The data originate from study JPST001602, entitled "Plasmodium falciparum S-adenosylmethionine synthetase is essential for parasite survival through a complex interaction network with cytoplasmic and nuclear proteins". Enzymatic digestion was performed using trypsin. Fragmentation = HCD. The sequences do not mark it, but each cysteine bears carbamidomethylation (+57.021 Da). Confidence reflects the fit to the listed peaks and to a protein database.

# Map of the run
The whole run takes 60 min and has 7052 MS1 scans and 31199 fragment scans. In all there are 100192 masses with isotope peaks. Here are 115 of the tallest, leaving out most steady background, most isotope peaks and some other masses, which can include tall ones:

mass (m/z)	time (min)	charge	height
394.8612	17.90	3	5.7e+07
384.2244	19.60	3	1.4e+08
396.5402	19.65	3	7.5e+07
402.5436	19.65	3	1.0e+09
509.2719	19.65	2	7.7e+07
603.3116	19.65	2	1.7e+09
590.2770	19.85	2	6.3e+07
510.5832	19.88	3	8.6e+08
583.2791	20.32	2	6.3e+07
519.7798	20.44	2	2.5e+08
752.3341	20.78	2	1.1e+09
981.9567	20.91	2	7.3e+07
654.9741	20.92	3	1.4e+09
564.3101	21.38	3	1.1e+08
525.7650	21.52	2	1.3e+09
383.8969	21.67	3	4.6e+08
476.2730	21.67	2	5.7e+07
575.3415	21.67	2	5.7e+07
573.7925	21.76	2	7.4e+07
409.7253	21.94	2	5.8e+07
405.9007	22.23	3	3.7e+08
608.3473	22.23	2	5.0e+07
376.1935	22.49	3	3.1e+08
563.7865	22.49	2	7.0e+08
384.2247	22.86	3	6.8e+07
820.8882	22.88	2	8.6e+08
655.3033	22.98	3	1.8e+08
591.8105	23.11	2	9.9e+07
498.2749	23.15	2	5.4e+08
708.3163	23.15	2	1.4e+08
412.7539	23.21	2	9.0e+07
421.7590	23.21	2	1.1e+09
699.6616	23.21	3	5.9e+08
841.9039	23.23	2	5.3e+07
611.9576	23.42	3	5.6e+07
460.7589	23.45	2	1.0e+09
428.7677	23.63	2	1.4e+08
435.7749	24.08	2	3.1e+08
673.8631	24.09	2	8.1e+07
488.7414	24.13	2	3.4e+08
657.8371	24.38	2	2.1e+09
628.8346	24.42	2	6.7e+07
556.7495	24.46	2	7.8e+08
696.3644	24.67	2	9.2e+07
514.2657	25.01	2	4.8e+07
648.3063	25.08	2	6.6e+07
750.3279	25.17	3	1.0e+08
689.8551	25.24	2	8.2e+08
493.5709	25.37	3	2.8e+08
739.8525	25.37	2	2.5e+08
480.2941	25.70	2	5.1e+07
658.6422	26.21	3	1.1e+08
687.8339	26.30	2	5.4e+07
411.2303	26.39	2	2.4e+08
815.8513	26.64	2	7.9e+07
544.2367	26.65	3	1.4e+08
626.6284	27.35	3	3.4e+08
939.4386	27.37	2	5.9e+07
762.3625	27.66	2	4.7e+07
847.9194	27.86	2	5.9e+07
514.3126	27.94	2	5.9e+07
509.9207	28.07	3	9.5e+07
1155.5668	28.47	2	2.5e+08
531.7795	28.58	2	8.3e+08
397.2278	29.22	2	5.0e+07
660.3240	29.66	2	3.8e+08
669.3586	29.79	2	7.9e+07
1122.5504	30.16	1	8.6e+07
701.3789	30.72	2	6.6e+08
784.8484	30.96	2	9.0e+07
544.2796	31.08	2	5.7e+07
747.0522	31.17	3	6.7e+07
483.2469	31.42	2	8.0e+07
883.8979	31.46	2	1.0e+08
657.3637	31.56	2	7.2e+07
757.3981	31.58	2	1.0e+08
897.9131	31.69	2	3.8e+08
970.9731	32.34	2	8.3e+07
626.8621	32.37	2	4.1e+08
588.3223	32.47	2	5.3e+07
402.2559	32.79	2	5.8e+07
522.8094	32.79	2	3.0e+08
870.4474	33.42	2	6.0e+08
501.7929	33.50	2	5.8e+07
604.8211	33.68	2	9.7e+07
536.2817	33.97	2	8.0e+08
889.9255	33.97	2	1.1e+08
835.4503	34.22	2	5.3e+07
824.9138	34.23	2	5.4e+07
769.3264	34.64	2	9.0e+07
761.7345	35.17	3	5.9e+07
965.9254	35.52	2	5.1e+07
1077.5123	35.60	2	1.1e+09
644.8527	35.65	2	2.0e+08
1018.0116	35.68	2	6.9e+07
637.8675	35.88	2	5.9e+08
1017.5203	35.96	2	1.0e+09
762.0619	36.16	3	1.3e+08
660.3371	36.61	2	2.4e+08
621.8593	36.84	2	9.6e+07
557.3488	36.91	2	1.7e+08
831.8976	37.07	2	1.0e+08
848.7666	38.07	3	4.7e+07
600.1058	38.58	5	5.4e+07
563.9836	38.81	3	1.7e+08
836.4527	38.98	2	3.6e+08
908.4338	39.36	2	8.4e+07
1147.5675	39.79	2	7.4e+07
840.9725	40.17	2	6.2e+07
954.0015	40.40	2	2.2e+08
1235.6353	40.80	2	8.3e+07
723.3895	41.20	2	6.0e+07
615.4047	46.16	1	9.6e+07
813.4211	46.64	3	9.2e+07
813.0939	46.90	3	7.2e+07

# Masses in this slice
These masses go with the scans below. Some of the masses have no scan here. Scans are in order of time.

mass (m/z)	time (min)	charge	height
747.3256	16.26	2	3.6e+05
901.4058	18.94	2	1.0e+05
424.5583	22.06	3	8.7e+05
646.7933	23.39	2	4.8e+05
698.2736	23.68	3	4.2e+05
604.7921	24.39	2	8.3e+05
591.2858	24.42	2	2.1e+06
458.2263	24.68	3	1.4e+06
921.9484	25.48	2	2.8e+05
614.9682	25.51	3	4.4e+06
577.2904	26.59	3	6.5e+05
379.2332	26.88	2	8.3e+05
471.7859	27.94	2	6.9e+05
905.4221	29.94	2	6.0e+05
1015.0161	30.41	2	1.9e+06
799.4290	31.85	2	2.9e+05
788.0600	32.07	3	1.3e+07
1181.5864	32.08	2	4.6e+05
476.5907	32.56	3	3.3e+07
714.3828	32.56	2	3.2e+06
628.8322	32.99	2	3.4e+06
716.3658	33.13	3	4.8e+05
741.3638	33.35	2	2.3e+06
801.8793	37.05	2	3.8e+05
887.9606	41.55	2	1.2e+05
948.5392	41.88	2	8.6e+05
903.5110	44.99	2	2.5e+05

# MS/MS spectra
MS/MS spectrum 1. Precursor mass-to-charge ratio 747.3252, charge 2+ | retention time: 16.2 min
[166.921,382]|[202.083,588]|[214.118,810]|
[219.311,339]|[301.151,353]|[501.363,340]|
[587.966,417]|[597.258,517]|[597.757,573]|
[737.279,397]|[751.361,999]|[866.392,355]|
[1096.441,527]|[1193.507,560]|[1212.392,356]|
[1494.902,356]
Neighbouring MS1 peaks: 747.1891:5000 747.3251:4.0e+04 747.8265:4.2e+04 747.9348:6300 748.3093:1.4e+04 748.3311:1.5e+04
Labelled peaks: y6 751.361, y7 +D 866.392, y9 +DD 1096.441, y10 +P 1193.507, y10^2 597.258, b2 +VN 214.118, b3 +S 301.151, int NS 202.083, y10^2 isotope 597.757
Top hit: VNSPDDDPNTYEK (90%)

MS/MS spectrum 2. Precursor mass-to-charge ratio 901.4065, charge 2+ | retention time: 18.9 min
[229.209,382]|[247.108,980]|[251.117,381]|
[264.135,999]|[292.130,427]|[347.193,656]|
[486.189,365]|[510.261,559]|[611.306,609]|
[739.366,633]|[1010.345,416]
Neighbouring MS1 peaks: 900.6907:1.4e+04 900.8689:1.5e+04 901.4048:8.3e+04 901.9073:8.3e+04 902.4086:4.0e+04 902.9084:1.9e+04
Labelled peaks: y3 +AEK 347.193, y4 +Y 510.261, y5 +T 611.306, y6 +Q 739.366, b2 +QY 292.130, a2 264.135
Top hit: QYSNDNNNIQTYAEK (90%)

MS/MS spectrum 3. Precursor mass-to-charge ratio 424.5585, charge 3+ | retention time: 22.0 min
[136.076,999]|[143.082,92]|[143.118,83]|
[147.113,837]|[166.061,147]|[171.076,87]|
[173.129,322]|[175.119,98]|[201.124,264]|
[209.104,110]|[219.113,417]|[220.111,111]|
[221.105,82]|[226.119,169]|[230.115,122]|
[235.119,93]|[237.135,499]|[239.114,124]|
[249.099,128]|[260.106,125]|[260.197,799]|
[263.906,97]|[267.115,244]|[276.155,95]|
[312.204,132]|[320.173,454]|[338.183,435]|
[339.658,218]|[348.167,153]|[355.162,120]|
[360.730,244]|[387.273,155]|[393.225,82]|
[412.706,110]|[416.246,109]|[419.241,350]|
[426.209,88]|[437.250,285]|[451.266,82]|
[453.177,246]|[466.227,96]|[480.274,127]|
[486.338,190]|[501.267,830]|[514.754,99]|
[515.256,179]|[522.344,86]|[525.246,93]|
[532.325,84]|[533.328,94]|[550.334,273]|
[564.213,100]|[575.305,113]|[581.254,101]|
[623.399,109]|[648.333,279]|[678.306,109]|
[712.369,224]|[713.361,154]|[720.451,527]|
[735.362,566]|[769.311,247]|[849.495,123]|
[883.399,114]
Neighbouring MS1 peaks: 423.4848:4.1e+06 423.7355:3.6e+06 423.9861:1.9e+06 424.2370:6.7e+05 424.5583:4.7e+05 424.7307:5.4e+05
Labelled peaks: y1 +R 175.119, y3 +IV 387.273, y4 +V 486.338, y5 +H 623.399, y5^2 312.204, y6 +P 720.451, y6^2 360.730, y7 +E 849.495, y7-18^2 416.246, y8-18^2 480.274, a2 267.115, int QEP 355.162, Y immonium 136.076
Top hit: YMQEPHVIVR (99%)

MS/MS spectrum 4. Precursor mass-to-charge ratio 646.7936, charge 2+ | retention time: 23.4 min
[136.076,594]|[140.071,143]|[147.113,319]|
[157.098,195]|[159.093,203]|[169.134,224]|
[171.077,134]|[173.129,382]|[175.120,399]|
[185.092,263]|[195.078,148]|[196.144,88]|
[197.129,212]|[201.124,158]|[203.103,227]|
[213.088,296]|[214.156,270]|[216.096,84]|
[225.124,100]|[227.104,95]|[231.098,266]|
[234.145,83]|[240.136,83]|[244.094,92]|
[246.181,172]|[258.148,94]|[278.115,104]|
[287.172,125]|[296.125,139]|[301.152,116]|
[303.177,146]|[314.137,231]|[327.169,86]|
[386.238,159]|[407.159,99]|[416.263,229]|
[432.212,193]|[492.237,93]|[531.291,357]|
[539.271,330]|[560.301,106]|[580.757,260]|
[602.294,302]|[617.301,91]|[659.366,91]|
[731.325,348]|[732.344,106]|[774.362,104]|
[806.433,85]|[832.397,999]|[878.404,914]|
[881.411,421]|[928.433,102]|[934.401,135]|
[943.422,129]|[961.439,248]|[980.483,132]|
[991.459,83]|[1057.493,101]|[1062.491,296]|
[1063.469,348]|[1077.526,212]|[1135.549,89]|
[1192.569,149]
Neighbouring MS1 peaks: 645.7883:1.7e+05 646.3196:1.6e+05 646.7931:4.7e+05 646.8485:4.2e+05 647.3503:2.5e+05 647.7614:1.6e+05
Labelled peaks: y1 +R 175.120, y2 +Q 303.177, y3 +L 416.263, y4 +D 531.291, y6 +WD 832.397, y7 +E 961.439, y8 +T 1062.491, b2 +ET 231.098, y7-18 943.422, b2-18 213.088, b3-18 314.137, a2 203.103, W immonium 159.093
Top hit: ETTEWDDLQR (99%)

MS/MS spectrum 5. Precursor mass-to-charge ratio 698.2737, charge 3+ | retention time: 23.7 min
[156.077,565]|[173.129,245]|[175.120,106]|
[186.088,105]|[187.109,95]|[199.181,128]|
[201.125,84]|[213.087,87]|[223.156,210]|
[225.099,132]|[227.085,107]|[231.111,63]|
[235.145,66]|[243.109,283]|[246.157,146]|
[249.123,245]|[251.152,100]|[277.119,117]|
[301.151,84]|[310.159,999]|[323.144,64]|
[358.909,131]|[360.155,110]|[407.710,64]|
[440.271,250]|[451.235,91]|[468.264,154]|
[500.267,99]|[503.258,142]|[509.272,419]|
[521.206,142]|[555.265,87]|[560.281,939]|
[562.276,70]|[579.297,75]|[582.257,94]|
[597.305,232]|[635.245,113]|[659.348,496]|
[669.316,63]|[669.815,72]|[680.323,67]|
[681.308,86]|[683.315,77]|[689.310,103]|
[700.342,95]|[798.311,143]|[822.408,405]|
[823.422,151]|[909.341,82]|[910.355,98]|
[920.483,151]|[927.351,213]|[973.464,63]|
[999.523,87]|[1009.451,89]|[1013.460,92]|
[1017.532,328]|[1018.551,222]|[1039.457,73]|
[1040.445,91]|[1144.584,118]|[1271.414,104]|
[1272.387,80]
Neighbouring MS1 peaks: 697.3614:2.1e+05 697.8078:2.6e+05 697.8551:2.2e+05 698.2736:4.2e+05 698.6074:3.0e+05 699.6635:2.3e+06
Labelled peaks: none made
Top hit: no confident match

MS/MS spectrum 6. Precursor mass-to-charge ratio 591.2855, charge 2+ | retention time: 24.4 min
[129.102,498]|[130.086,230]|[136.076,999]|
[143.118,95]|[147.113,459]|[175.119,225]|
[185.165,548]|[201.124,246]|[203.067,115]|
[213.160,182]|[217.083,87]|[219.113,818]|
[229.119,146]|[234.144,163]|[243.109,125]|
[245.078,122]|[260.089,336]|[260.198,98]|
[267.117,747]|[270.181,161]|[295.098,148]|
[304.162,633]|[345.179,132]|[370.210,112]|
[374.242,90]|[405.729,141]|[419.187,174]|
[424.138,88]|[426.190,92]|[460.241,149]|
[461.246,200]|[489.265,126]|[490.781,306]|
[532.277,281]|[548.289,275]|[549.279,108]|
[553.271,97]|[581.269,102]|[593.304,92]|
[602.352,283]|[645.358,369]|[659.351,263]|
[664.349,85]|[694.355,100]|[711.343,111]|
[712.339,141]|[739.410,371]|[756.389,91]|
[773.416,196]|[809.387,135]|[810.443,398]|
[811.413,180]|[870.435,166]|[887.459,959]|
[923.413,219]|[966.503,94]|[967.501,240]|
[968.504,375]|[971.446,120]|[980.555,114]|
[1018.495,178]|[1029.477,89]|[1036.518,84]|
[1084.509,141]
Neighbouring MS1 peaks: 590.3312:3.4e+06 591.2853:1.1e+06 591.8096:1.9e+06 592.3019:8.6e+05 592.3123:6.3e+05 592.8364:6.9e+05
Labelled peaks: y1 +R 175.119, y2 +E 304.162, y3 +D 419.187, y4 +I 532.277, y5 +L 645.358, y6 +Q 773.416, y7 +N 887.459, y8 +M 1018.495, y6-17 756.389, y7-17 870.435, a2 267.117, Y immonium 136.076
Top hit: YMNQLIDER (99%)

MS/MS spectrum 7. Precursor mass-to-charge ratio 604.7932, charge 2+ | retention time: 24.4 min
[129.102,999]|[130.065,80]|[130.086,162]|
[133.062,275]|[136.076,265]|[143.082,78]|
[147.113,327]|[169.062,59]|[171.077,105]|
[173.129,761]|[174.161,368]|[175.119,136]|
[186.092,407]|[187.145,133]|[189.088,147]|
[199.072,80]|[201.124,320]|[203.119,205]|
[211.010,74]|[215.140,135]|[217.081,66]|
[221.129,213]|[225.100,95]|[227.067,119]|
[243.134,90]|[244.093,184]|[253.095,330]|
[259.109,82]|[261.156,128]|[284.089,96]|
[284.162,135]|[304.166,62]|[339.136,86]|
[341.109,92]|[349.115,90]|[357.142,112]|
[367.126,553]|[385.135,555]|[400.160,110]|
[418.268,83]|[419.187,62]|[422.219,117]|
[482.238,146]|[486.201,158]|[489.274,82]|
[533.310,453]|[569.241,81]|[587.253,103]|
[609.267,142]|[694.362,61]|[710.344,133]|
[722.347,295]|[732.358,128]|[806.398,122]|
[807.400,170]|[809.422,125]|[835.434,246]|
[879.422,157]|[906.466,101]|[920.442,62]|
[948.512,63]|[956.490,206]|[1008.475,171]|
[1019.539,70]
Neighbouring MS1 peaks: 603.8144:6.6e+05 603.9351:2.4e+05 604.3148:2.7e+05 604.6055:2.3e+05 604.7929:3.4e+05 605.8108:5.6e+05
Labelled peaks: y1 +K 147.113, y2 +N 261.156, y4 +DI 489.274, y6 +NE 732.358, y7 +F 879.422, y8 +E 1008.475, b2 +SL 201.124, y1-18 129.102, y1-17 130.086, a2 173.129
Top hit: SLEFNEDINK (85%)

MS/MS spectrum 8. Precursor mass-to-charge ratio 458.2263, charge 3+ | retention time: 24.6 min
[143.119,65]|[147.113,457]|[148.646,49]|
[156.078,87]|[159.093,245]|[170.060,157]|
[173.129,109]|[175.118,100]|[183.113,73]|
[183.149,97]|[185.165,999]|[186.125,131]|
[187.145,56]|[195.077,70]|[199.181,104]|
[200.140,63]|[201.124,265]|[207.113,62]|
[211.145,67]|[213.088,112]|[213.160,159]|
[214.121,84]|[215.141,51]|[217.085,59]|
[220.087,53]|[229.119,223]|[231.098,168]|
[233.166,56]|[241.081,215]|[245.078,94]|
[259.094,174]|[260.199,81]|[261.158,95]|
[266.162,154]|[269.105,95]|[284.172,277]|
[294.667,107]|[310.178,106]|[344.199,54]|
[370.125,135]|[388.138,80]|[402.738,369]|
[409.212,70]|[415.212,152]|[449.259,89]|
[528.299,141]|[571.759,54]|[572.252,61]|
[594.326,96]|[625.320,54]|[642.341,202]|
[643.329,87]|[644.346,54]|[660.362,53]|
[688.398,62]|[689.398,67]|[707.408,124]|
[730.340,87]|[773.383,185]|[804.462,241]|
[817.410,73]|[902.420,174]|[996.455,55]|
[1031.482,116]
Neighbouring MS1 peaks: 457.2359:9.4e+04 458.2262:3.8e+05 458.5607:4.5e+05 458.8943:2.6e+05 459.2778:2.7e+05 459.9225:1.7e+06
Labelled peaks: y1 +K 147.113, y2 +H 284.172, y3 +M 415.212, y4 +L 528.299, y5 +N 642.341, y6 +M 773.383, y7 +E 902.420, y8 +E 1031.482, b2 +LV 213.160, y2-18 266.162, y5-17 625.320, y9-18^2 571.759, y9-17^2 572.252, a2 185.165, int EEE-18 370.125, int EEE 388.138
Top hit: LVEEEMNLMHK (99%)

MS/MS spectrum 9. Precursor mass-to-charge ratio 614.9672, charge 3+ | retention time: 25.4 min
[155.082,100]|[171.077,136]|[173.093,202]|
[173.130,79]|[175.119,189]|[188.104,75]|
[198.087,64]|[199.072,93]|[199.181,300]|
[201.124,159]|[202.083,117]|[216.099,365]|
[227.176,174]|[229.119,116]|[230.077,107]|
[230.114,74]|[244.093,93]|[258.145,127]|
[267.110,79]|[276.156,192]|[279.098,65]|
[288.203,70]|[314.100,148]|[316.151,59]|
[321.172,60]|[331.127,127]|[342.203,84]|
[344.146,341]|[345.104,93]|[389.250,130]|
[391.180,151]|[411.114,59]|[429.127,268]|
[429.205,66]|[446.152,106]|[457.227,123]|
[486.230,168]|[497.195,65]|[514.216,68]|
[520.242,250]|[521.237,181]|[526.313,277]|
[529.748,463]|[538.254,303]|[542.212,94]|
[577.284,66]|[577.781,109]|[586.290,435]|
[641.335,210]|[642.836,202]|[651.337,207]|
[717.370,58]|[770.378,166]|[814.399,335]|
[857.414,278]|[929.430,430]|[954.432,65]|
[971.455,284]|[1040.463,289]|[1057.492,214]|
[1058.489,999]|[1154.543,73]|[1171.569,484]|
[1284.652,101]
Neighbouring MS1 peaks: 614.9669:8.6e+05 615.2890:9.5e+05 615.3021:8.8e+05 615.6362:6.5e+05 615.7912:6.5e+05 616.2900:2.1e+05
Labelled peaks: y1 +R 175.119, y2 +I 288.203, y3 +T 389.250, y4 +H 526.313, y5 +D 641.335, y5^2 321.172, y6 +E 770.378, y7 +S 857.414, y7^2 429.205, y8 +N 971.455, y8^2 486.230, y9 +S 1058.489, y9^2 529.748, y10 +L 1171.569, y10^2 586.290, y11 +L 1284.652, y11^2 642.836, y14^2 +DDL 814.399, b2 +TN 216.099, b3 +D 331.127, b4 +D 446.152, y8-17 954.432, y9-18 1040.463, y9-17^2 521.237, y10-17 1154.543, y10-18^2 577.284, y10-17^2 577.781, b2-18 198.087, b2-17 199.072, b3-17 314.100, b4-17 429.127, b5-17 542.212, a2 188.104, int LS-28 173.130, int LL-28 199.181, int LS 201.124, int SN 202.083, int LL 227.176, int DL 229.119, int ND 230.077, int DLL 342.203, int DDL 344.146, int NDD 345.104, int DDLL 457.227
Top hit: TNDDLLLSNSEDHTIR (99%)
Looks chimeric with: ATQDYLFDEK/2 at m/z 615.29, with b2 173.093, y2 276.156, y3 391.180, y4 538.254, y5 651.337, y7 929.430

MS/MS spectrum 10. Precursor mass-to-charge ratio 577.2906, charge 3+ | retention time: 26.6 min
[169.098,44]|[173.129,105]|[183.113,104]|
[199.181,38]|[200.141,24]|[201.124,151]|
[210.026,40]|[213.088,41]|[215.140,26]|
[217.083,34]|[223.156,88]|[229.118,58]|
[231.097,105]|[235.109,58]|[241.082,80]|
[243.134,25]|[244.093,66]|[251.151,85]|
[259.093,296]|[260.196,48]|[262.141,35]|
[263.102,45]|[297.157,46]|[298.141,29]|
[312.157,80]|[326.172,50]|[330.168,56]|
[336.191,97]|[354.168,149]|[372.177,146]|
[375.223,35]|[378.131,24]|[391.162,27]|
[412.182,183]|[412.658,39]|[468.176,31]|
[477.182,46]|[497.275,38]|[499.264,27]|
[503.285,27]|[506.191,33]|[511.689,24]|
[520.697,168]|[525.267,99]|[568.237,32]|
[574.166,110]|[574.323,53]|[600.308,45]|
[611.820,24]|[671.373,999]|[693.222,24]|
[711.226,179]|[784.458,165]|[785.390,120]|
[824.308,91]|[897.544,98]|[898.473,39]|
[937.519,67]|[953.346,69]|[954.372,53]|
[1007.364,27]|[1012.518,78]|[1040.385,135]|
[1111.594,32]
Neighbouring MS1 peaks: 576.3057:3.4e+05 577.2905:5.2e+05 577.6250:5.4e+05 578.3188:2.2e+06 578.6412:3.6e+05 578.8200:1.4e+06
Labelled peaks: y4 499.264, y5 +T 600.308, y7 +GQ 785.390, y8 +L 898.473, y9 +N 1012.518, y10 +V 1111.594, b2 +ID 229.118, y11-17^2 611.820, a2 201.124
Top hit: IDFDQVNLGQTSQHK (90%)

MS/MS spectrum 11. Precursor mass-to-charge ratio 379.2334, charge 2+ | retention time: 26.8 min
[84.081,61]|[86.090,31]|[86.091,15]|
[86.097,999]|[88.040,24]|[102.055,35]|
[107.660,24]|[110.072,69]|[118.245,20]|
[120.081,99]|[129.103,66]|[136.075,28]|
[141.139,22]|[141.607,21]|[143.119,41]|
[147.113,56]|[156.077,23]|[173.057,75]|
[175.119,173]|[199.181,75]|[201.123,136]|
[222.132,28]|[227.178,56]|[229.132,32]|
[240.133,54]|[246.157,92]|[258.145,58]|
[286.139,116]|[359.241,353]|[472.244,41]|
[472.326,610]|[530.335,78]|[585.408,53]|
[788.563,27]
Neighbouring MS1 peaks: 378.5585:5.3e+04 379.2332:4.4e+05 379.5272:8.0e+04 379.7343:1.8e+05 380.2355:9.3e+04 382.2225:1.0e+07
Labelled peaks: y1 +R 175.119, y2 +A 246.157, y3 +L 359.241, y4 +L 472.326, y5 +L 585.408, b2 +DG 173.057, b3 +L 286.139, y2-17 229.132, a1 88.040, a3 258.145, int LL-28 199.181, int LL 227.178, L/I immonium 86.097
Top hit: DGLLLAR (99%)

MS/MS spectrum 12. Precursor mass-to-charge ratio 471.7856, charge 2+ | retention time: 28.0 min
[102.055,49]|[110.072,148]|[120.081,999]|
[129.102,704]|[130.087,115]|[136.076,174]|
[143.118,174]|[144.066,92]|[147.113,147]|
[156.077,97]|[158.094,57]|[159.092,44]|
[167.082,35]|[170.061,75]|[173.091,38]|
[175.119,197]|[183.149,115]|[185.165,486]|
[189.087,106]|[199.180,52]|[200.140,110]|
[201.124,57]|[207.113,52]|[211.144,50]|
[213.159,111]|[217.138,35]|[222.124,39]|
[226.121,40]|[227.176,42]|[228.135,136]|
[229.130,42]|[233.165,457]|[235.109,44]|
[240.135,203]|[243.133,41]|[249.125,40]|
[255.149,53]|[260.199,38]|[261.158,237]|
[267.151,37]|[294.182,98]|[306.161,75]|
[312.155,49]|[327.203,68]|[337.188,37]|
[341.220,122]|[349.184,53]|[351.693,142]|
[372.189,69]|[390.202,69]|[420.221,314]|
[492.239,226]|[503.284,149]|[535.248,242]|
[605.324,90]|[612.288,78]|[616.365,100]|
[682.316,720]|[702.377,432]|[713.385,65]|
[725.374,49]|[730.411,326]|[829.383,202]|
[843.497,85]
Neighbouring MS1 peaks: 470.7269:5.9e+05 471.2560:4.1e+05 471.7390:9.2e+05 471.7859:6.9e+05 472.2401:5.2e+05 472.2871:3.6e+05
Labelled peaks: y1 +K 147.113, y2 +N 261.158, y3 +E 390.202, y4 +L 503.284, y5 +L 616.365, y6 +N 730.411, y7 +L 843.497, b2 +VL 213.159, b3 +N 327.203, y1-18 129.102, y1-17 130.087, y3-18 372.189, y6-17 713.385, a2 185.165, int LNL 341.220, E immonium 102.055
Top hit: VLNLLENK (99%)

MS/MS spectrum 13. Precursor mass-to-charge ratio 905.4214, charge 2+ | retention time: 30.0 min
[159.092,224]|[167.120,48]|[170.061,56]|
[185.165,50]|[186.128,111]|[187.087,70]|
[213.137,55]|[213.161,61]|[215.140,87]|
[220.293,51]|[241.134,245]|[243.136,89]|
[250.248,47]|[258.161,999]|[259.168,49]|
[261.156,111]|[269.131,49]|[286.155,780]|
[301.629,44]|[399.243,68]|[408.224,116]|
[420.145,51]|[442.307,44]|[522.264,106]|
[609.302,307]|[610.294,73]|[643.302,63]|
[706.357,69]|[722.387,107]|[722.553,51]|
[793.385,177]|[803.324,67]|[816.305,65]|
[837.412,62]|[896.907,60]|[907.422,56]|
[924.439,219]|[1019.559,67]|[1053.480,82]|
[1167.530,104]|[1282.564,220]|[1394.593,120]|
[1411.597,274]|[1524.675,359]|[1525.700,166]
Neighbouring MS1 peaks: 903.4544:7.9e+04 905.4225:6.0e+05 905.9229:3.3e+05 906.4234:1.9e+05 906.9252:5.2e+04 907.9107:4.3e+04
Labelled peaks: y2 +NK 261.156, y3 +F 408.224, y4 +N 522.264, y5 +S 609.302, y6 +I 722.387, y7 +D 837.412, y8 +S 924.439, y9 +E 1053.480, y10 +N 1167.530, y11 +D 1282.564, y12 +E 1411.597, y13 +I 1524.675, b2 +WV 286.155, b3 +I 399.243, b5 +ED 643.302, y8-17 907.422, y12-17 1394.593, a2 258.161, p-17^2 896.907, int VI-28 185.165, int VI 213.161, int IE-28 215.140, int IE 243.136, W immonium 159.092
Top hit: WVIEDNESDISNFNK (99%)

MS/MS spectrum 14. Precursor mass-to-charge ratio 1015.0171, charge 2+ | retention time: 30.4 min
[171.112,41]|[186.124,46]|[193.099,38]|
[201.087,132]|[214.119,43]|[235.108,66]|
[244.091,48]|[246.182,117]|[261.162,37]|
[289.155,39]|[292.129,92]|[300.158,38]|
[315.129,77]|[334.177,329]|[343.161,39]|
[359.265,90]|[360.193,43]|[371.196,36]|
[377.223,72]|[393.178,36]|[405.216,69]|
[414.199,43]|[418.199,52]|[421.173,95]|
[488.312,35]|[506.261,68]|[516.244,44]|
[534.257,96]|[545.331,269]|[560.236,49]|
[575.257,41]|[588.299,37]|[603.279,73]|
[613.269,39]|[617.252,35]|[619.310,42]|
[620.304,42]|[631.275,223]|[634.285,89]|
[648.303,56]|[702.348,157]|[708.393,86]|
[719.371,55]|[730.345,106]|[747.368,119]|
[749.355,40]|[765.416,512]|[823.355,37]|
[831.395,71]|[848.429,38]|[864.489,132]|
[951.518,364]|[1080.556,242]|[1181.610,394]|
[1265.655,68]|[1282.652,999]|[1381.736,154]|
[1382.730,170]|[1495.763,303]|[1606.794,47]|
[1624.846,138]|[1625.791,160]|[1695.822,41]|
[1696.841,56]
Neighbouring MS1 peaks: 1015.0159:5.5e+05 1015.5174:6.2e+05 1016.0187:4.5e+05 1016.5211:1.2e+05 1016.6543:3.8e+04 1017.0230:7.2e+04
Labelled peaks: y2 +VK 246.182, y3 +I 359.265, y4 +E 488.312, y5 +G 545.331, y6 +Y 708.393, y7 +G 765.416, y8 +V 864.489, y9 +S 951.518, y10 +E 1080.556, y11 +T 1181.610, y12 +T 1282.652, y13 +V 1381.736, y14 +N 1495.763, y16 +AE 1695.822, b2 +LG 171.112, b3 +Y 334.177, b4 +A 405.216, b5 +E 534.257, b6 +N 648.303, b7 +V 747.368, b8 +T 848.429, y15-18 1606.794, b5-18 516.244, b6-17 631.275, b7-17 730.345, b8-17 831.395, a5 506.261, a6 620.304, a7 719.371, int NV-28 186.124, int AE 201.087, int NV 214.119, int YA 235.108, int EN 244.091, int GYA 292.129, int GEI 300.158, int AEN 315.129, int ENV 343.161, int AENV 414.199, int GYAE 421.173, y13 isotope 1382.730
Top hit: LGYAENVTTESVGYGEIVK (99%)

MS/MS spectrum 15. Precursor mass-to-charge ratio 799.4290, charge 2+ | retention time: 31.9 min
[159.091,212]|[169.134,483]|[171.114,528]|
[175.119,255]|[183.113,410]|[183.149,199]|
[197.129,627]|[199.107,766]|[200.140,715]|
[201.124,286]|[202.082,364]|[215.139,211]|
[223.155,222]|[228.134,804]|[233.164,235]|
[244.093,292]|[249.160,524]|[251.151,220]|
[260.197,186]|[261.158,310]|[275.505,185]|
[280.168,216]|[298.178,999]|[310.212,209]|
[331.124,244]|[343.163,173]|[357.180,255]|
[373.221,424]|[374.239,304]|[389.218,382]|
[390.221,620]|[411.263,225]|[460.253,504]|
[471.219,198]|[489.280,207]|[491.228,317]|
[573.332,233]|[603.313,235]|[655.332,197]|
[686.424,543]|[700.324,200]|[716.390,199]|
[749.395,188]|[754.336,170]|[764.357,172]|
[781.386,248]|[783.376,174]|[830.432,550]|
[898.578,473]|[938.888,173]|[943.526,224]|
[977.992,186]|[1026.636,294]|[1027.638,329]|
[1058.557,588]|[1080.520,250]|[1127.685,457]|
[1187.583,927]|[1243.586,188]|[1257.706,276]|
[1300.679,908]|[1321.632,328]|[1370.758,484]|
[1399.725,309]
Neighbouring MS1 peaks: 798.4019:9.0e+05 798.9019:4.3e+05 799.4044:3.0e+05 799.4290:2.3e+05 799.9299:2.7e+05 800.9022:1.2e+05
Labelled peaks: y2 +IK 260.197, y3 +N 374.239, y5 +ND 603.313, y6 +I 716.390, y7 +N 830.432, y8 +I 943.526, y9 +D 1058.557, y10 +E 1187.583, y11 +L 1300.679, y12 +V 1399.725, b2 +TP 199.107, b3 +V 298.178, b4 +L 411.263, b6 +ED 655.332, b3-18 280.168, b12-17 1321.632, a2 171.114, int PVL 310.212, int DIN 343.163
Top hit: TPVLEDININDNIK (99%)
Looks chimeric with: NLNETQVIILSPTR/2 at m/z 799.45, with y1 175.119, b2 228.134, y3 373.221, y4 460.253, b4 471.219, y5 573.332, y6 686.424, b6 700.324, y8 898.578, y9 1026.636, y10 1127.685, y12 1370.758

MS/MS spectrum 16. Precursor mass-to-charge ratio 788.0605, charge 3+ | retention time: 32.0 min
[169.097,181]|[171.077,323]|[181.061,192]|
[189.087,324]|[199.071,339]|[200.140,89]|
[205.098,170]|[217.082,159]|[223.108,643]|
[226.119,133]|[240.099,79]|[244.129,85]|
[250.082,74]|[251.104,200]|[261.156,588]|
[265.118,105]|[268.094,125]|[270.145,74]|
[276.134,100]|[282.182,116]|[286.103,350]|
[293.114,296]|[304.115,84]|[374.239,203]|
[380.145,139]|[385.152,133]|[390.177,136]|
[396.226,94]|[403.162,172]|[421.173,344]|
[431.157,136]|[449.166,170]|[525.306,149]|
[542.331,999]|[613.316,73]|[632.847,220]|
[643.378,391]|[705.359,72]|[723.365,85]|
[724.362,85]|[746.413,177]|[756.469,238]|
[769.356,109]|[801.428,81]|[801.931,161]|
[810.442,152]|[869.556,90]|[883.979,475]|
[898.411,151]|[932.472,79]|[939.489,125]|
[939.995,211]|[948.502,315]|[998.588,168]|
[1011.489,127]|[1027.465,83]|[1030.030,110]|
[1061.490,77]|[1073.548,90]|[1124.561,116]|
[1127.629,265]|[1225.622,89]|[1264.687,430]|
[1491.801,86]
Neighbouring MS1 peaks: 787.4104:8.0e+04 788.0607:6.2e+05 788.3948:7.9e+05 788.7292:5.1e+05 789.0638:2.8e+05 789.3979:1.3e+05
Labelled peaks: y2 +NK 261.156, y3 +L 374.239, y5 +PA 542.331, y6 +T 643.378, y7 +L 756.469, y8 +I 869.556, y9 +E 998.588, y10 +E 1127.629, y11 +H 1264.687, y11^2 632.847, y13 +NI 1491.801, y13^2 746.413, y14^2 +Q 810.442, y15^2 +F 883.979, y16^2 +E 948.502, y17^2 +Y 1030.030, y18^2 +S 1073.548, b2 +ES 217.082, b3 +S 304.115, y2-17 244.129, y5-17 525.306, y14-18^2 801.428, y14-17^2 801.931, y16-18^2 939.489, y16-17^2 939.995, b2-18 199.071, b3-18 286.103, b4-18 449.166, a2 189.087, int PA 169.097, int SY-28 223.108, int SY 251.104, int YE-28 265.118, int TPA 270.145, int FQ 276.134, int PAL 282.182, int YE 293.114, int SYE 380.145, int FQN 390.177, int PALN 396.226
Top hit: ESSYEFQNIHEEILTPALNK (99%)

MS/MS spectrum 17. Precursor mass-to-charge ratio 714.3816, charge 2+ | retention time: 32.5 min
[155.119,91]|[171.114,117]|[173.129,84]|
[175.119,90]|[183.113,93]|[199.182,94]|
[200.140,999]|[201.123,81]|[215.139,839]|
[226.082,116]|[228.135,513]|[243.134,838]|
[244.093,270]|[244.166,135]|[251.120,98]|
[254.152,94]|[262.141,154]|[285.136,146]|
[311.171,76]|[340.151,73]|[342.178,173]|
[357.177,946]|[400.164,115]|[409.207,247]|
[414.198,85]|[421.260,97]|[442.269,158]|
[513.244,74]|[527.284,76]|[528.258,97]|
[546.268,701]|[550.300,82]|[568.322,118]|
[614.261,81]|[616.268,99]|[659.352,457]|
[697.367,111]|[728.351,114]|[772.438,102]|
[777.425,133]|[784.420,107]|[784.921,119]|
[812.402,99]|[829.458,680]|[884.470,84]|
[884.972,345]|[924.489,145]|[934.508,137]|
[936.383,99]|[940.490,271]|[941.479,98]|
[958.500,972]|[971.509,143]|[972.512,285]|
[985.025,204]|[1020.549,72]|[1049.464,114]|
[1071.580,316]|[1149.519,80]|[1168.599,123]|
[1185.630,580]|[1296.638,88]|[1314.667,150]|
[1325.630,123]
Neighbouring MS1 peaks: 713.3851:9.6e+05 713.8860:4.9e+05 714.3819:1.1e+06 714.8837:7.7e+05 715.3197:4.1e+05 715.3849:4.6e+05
Labelled peaks: y2 +DK 262.141, y3 +F 409.207, y4 +H 546.268, y5 +I 659.352, y6 +I 772.438, y7 +G 829.458, y8 +E 958.500, y9 +I 1071.580, y10 +N 1185.630, y11 +E 1314.667, b2 +IE 243.134, b3 +N 357.177, y4-18 528.258, y8-18 940.490, y8-17 941.479, y10-17 1168.599, b3-17 340.151, a2 215.139, int GI 171.114, int NI-28 200.140, int EN-18 226.082, int NI 228.135, int EN 244.093, int HF 285.136, int HFD 400.164, int NIEG 414.198, int GIIH 421.260, int IHFD 513.244
Top hit: IENIEGIIHFDK (99%)

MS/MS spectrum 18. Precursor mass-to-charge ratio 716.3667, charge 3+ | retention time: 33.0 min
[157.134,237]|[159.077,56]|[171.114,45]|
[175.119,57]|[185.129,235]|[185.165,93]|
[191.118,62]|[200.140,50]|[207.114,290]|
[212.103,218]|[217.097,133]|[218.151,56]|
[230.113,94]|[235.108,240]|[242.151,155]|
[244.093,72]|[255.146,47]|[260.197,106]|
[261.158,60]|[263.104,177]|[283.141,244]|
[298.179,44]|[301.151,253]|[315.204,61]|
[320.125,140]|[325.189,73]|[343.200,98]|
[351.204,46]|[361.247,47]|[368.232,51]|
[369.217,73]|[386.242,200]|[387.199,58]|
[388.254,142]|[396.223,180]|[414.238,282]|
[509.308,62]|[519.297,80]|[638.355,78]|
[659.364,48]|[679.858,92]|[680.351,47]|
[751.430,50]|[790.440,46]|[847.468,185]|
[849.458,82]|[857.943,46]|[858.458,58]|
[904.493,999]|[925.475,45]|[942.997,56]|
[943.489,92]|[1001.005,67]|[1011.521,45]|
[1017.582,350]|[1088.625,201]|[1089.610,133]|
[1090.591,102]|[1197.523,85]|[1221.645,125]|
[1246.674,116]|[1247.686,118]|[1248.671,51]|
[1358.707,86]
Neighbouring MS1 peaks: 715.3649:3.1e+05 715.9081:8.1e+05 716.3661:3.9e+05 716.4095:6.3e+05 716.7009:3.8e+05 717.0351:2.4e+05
Labelled peaks: y2 +LK 260.197, y3 +T 361.247, y5 +NY 638.355, y6 +I 751.430, y10 1221.645, y11 +H 1358.707, y11^2 679.858, y14^2 +ENI 857.943, y16^2 +GI 942.997, b2 +FD 263.104, b3 +G 320.125, b17^2 1001.005, y9-18 1089.610, y9-17 1090.591, a2 235.108
Top hit: FDGIENIHNENLINYTLK (99%)
Looks chimeric with: IAGTAIGGGTLMGLAK/2 at m/z 715.91, with b2 185.129, y2 218.151, b3 242.151, b4 343.200, y4 388.254, b5 414.238, y5 519.297, y9 847.468, y10 904.493, y11 1017.582

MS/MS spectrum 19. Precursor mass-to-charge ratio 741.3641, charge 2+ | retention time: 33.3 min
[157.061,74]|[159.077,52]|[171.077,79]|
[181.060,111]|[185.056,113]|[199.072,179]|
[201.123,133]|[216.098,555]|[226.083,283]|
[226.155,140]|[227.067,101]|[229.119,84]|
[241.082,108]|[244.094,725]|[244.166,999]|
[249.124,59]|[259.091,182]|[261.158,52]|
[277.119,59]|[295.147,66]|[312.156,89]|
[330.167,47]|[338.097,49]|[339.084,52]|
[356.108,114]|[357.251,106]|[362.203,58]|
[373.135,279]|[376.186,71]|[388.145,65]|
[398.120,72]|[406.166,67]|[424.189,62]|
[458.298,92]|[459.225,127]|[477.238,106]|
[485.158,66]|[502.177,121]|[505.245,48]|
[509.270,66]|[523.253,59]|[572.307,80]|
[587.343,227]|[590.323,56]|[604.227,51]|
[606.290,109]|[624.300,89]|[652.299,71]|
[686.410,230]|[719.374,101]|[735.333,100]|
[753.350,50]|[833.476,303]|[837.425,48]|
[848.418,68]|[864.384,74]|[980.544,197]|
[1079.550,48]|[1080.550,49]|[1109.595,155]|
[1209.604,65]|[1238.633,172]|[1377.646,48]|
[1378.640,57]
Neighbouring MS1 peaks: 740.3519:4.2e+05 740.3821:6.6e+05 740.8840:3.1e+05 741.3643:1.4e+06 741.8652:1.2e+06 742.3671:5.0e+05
Labelled peaks: y2 +PK 244.166, y3 +I 357.251, y4 +T 458.298, y5 +E 587.343, y6 +V 686.410, y7 +F 833.476, y8 +F 980.544, y9 +E 1109.595, y10 +E 1238.633, b2 +NE 244.094, b3 +E 373.135, b4 +E 502.177, y2-18 226.155, b2-18 226.083, b2-17 227.067, b3-17 356.108, b4-17 485.158, a2 216.098, int VE-28 201.123, int VE 229.119, int EE-18 241.082, int EF-28 249.124, int EE 259.091, int EF 277.119, int FF 295.147, int VET-18 312.156, int VET 330.167, int FVE 376.186, int EFF 424.189, int FVET 477.238, int EFFV 523.253
Top hit: NEEEFFVETIPK (99%)

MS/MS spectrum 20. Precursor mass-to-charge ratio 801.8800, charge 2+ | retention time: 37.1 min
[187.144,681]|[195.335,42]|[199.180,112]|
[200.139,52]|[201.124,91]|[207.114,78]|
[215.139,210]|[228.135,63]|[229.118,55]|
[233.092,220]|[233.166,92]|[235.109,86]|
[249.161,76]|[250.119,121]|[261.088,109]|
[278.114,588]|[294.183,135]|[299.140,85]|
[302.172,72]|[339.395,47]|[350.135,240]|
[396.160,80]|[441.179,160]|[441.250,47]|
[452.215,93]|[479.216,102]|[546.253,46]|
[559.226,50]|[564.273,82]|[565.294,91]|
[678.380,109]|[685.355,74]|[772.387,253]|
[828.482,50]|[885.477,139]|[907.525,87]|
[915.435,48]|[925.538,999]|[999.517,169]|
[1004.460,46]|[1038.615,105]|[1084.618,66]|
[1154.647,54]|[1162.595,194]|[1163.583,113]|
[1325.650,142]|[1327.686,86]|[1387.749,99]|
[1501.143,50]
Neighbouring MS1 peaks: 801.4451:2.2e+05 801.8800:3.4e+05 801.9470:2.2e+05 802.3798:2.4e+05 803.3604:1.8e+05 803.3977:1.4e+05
Labelled peaks: y2 +FK 294.183, y5 +YDL 685.355, y6 +S 772.387, y7 +I 885.477, y8 +N 999.517, y9 +Y 1162.595, y10 +Y 1325.650, b2 +YN 278.114, b3 +Y 441.179, b2-17 261.088, a2 250.119, int ISYD 479.216
Top hit: YNYYNISYDLFK (99%)
Looks chimeric with: TISFDIPPQEILTK/2 at m/z 801.45, with b2 215.139, b3 302.172, b5 564.273, y7 828.482, y8 925.538, y12 1387.749

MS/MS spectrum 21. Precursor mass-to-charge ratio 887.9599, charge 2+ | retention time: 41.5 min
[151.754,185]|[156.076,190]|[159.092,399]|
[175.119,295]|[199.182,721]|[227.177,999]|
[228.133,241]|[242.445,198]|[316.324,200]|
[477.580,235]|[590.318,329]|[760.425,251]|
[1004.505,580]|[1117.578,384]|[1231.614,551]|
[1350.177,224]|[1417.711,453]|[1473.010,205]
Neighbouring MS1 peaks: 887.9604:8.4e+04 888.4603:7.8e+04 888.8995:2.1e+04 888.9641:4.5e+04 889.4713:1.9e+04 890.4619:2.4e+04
Labelled peaks: y5 590.318, y7 +GL 760.425, y9 +DE 1004.505, y10 +L 1117.578, y11 +N 1231.614, y12 +W 1417.711, b2 +LL 227.177, a2 199.182, W immonium 159.092
Top hit: LLMWNLDEGLSQIDK (99%)

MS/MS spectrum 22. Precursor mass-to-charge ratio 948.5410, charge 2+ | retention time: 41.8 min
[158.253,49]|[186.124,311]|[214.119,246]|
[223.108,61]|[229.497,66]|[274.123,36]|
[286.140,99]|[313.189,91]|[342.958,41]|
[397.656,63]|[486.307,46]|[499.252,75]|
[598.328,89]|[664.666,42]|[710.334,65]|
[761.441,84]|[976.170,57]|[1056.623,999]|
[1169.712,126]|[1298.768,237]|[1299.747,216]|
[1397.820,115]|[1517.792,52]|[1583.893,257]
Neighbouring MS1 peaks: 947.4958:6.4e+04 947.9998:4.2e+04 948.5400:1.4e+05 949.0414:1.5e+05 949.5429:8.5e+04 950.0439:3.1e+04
Labelled peaks: y4 486.307, y6 +FQ 761.441, y9 +PVV 1056.623, y10 +I 1169.712, y11 +E 1298.768, y12 +V 1397.820, y14 +GE 1583.893, b2 +NV 214.119, b3 +V 313.189, b5 +GE 499.252, b6 +V 598.328, b7-17 710.334, a2 186.124, int VGE 286.140
Top hit: NVVGEVEIPVVFQTPIR (90%)

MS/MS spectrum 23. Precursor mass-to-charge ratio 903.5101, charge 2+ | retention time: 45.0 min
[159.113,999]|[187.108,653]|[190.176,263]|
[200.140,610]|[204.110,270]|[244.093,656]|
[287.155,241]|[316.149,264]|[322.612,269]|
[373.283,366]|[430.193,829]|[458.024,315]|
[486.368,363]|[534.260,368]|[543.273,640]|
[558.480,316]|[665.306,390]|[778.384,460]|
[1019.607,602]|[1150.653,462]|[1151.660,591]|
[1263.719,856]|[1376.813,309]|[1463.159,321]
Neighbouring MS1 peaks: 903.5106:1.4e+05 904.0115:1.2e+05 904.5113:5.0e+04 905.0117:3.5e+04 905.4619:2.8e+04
Labelled peaks: y3 +LLK 373.283, y4 +I 486.368, y8 1019.607, y9 +M 1150.653, y10 +I 1263.719, y11 +I 1376.813, b2 +SV 187.108, b3 +E 316.149, b4 +N 430.193, b5 +I 543.273, a2 159.113, int EN 244.093, y9 isotope 1151.660
Top hit: SVENIIMYEQIILLK (99%)

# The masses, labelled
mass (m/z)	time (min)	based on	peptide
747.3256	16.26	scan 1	VNSPDDDPNTYEK
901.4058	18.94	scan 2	QYSNDNNNIQTYAEK
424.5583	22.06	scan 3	YMQEPHVIVR
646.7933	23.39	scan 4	ETTEWDDLQR
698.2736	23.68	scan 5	unassigned
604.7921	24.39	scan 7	SLEFNEDINK
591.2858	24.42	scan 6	YMNQLIDER
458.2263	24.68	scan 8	LVEEEMNLMHK
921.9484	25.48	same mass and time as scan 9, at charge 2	TNDDLLLSNSEDHTIR
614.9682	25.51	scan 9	TNDDLLLSNSEDHTIR
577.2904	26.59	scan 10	IDFDQVNLGQTSQHK
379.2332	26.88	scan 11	DGLLLAR
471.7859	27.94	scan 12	VLNLLENK
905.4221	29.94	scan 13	WVIEDNESDISNFNK
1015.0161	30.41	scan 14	LGYAENVTTESVGYGEIVK
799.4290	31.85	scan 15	TPVLEDININDNIK
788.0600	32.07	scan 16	ESSYEFQNIHEEILTPALNK
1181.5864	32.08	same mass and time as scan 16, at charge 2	ESSYEFQNIHEEILTPALNK
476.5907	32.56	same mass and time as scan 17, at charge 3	IENIEGIIHFDK
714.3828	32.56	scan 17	IENIEGIIHFDK
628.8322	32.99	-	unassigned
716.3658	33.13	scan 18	FDGIENIHNENLINYTLK
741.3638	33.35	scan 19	NEEEFFVETIPK
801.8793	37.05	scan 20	YNYYNISYDLFK
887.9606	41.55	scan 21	LLMWNLDEGLSQIDK
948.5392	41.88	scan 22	NVVGEVEIPVVFQTPIR
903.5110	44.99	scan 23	SVENIIMYEQIILLK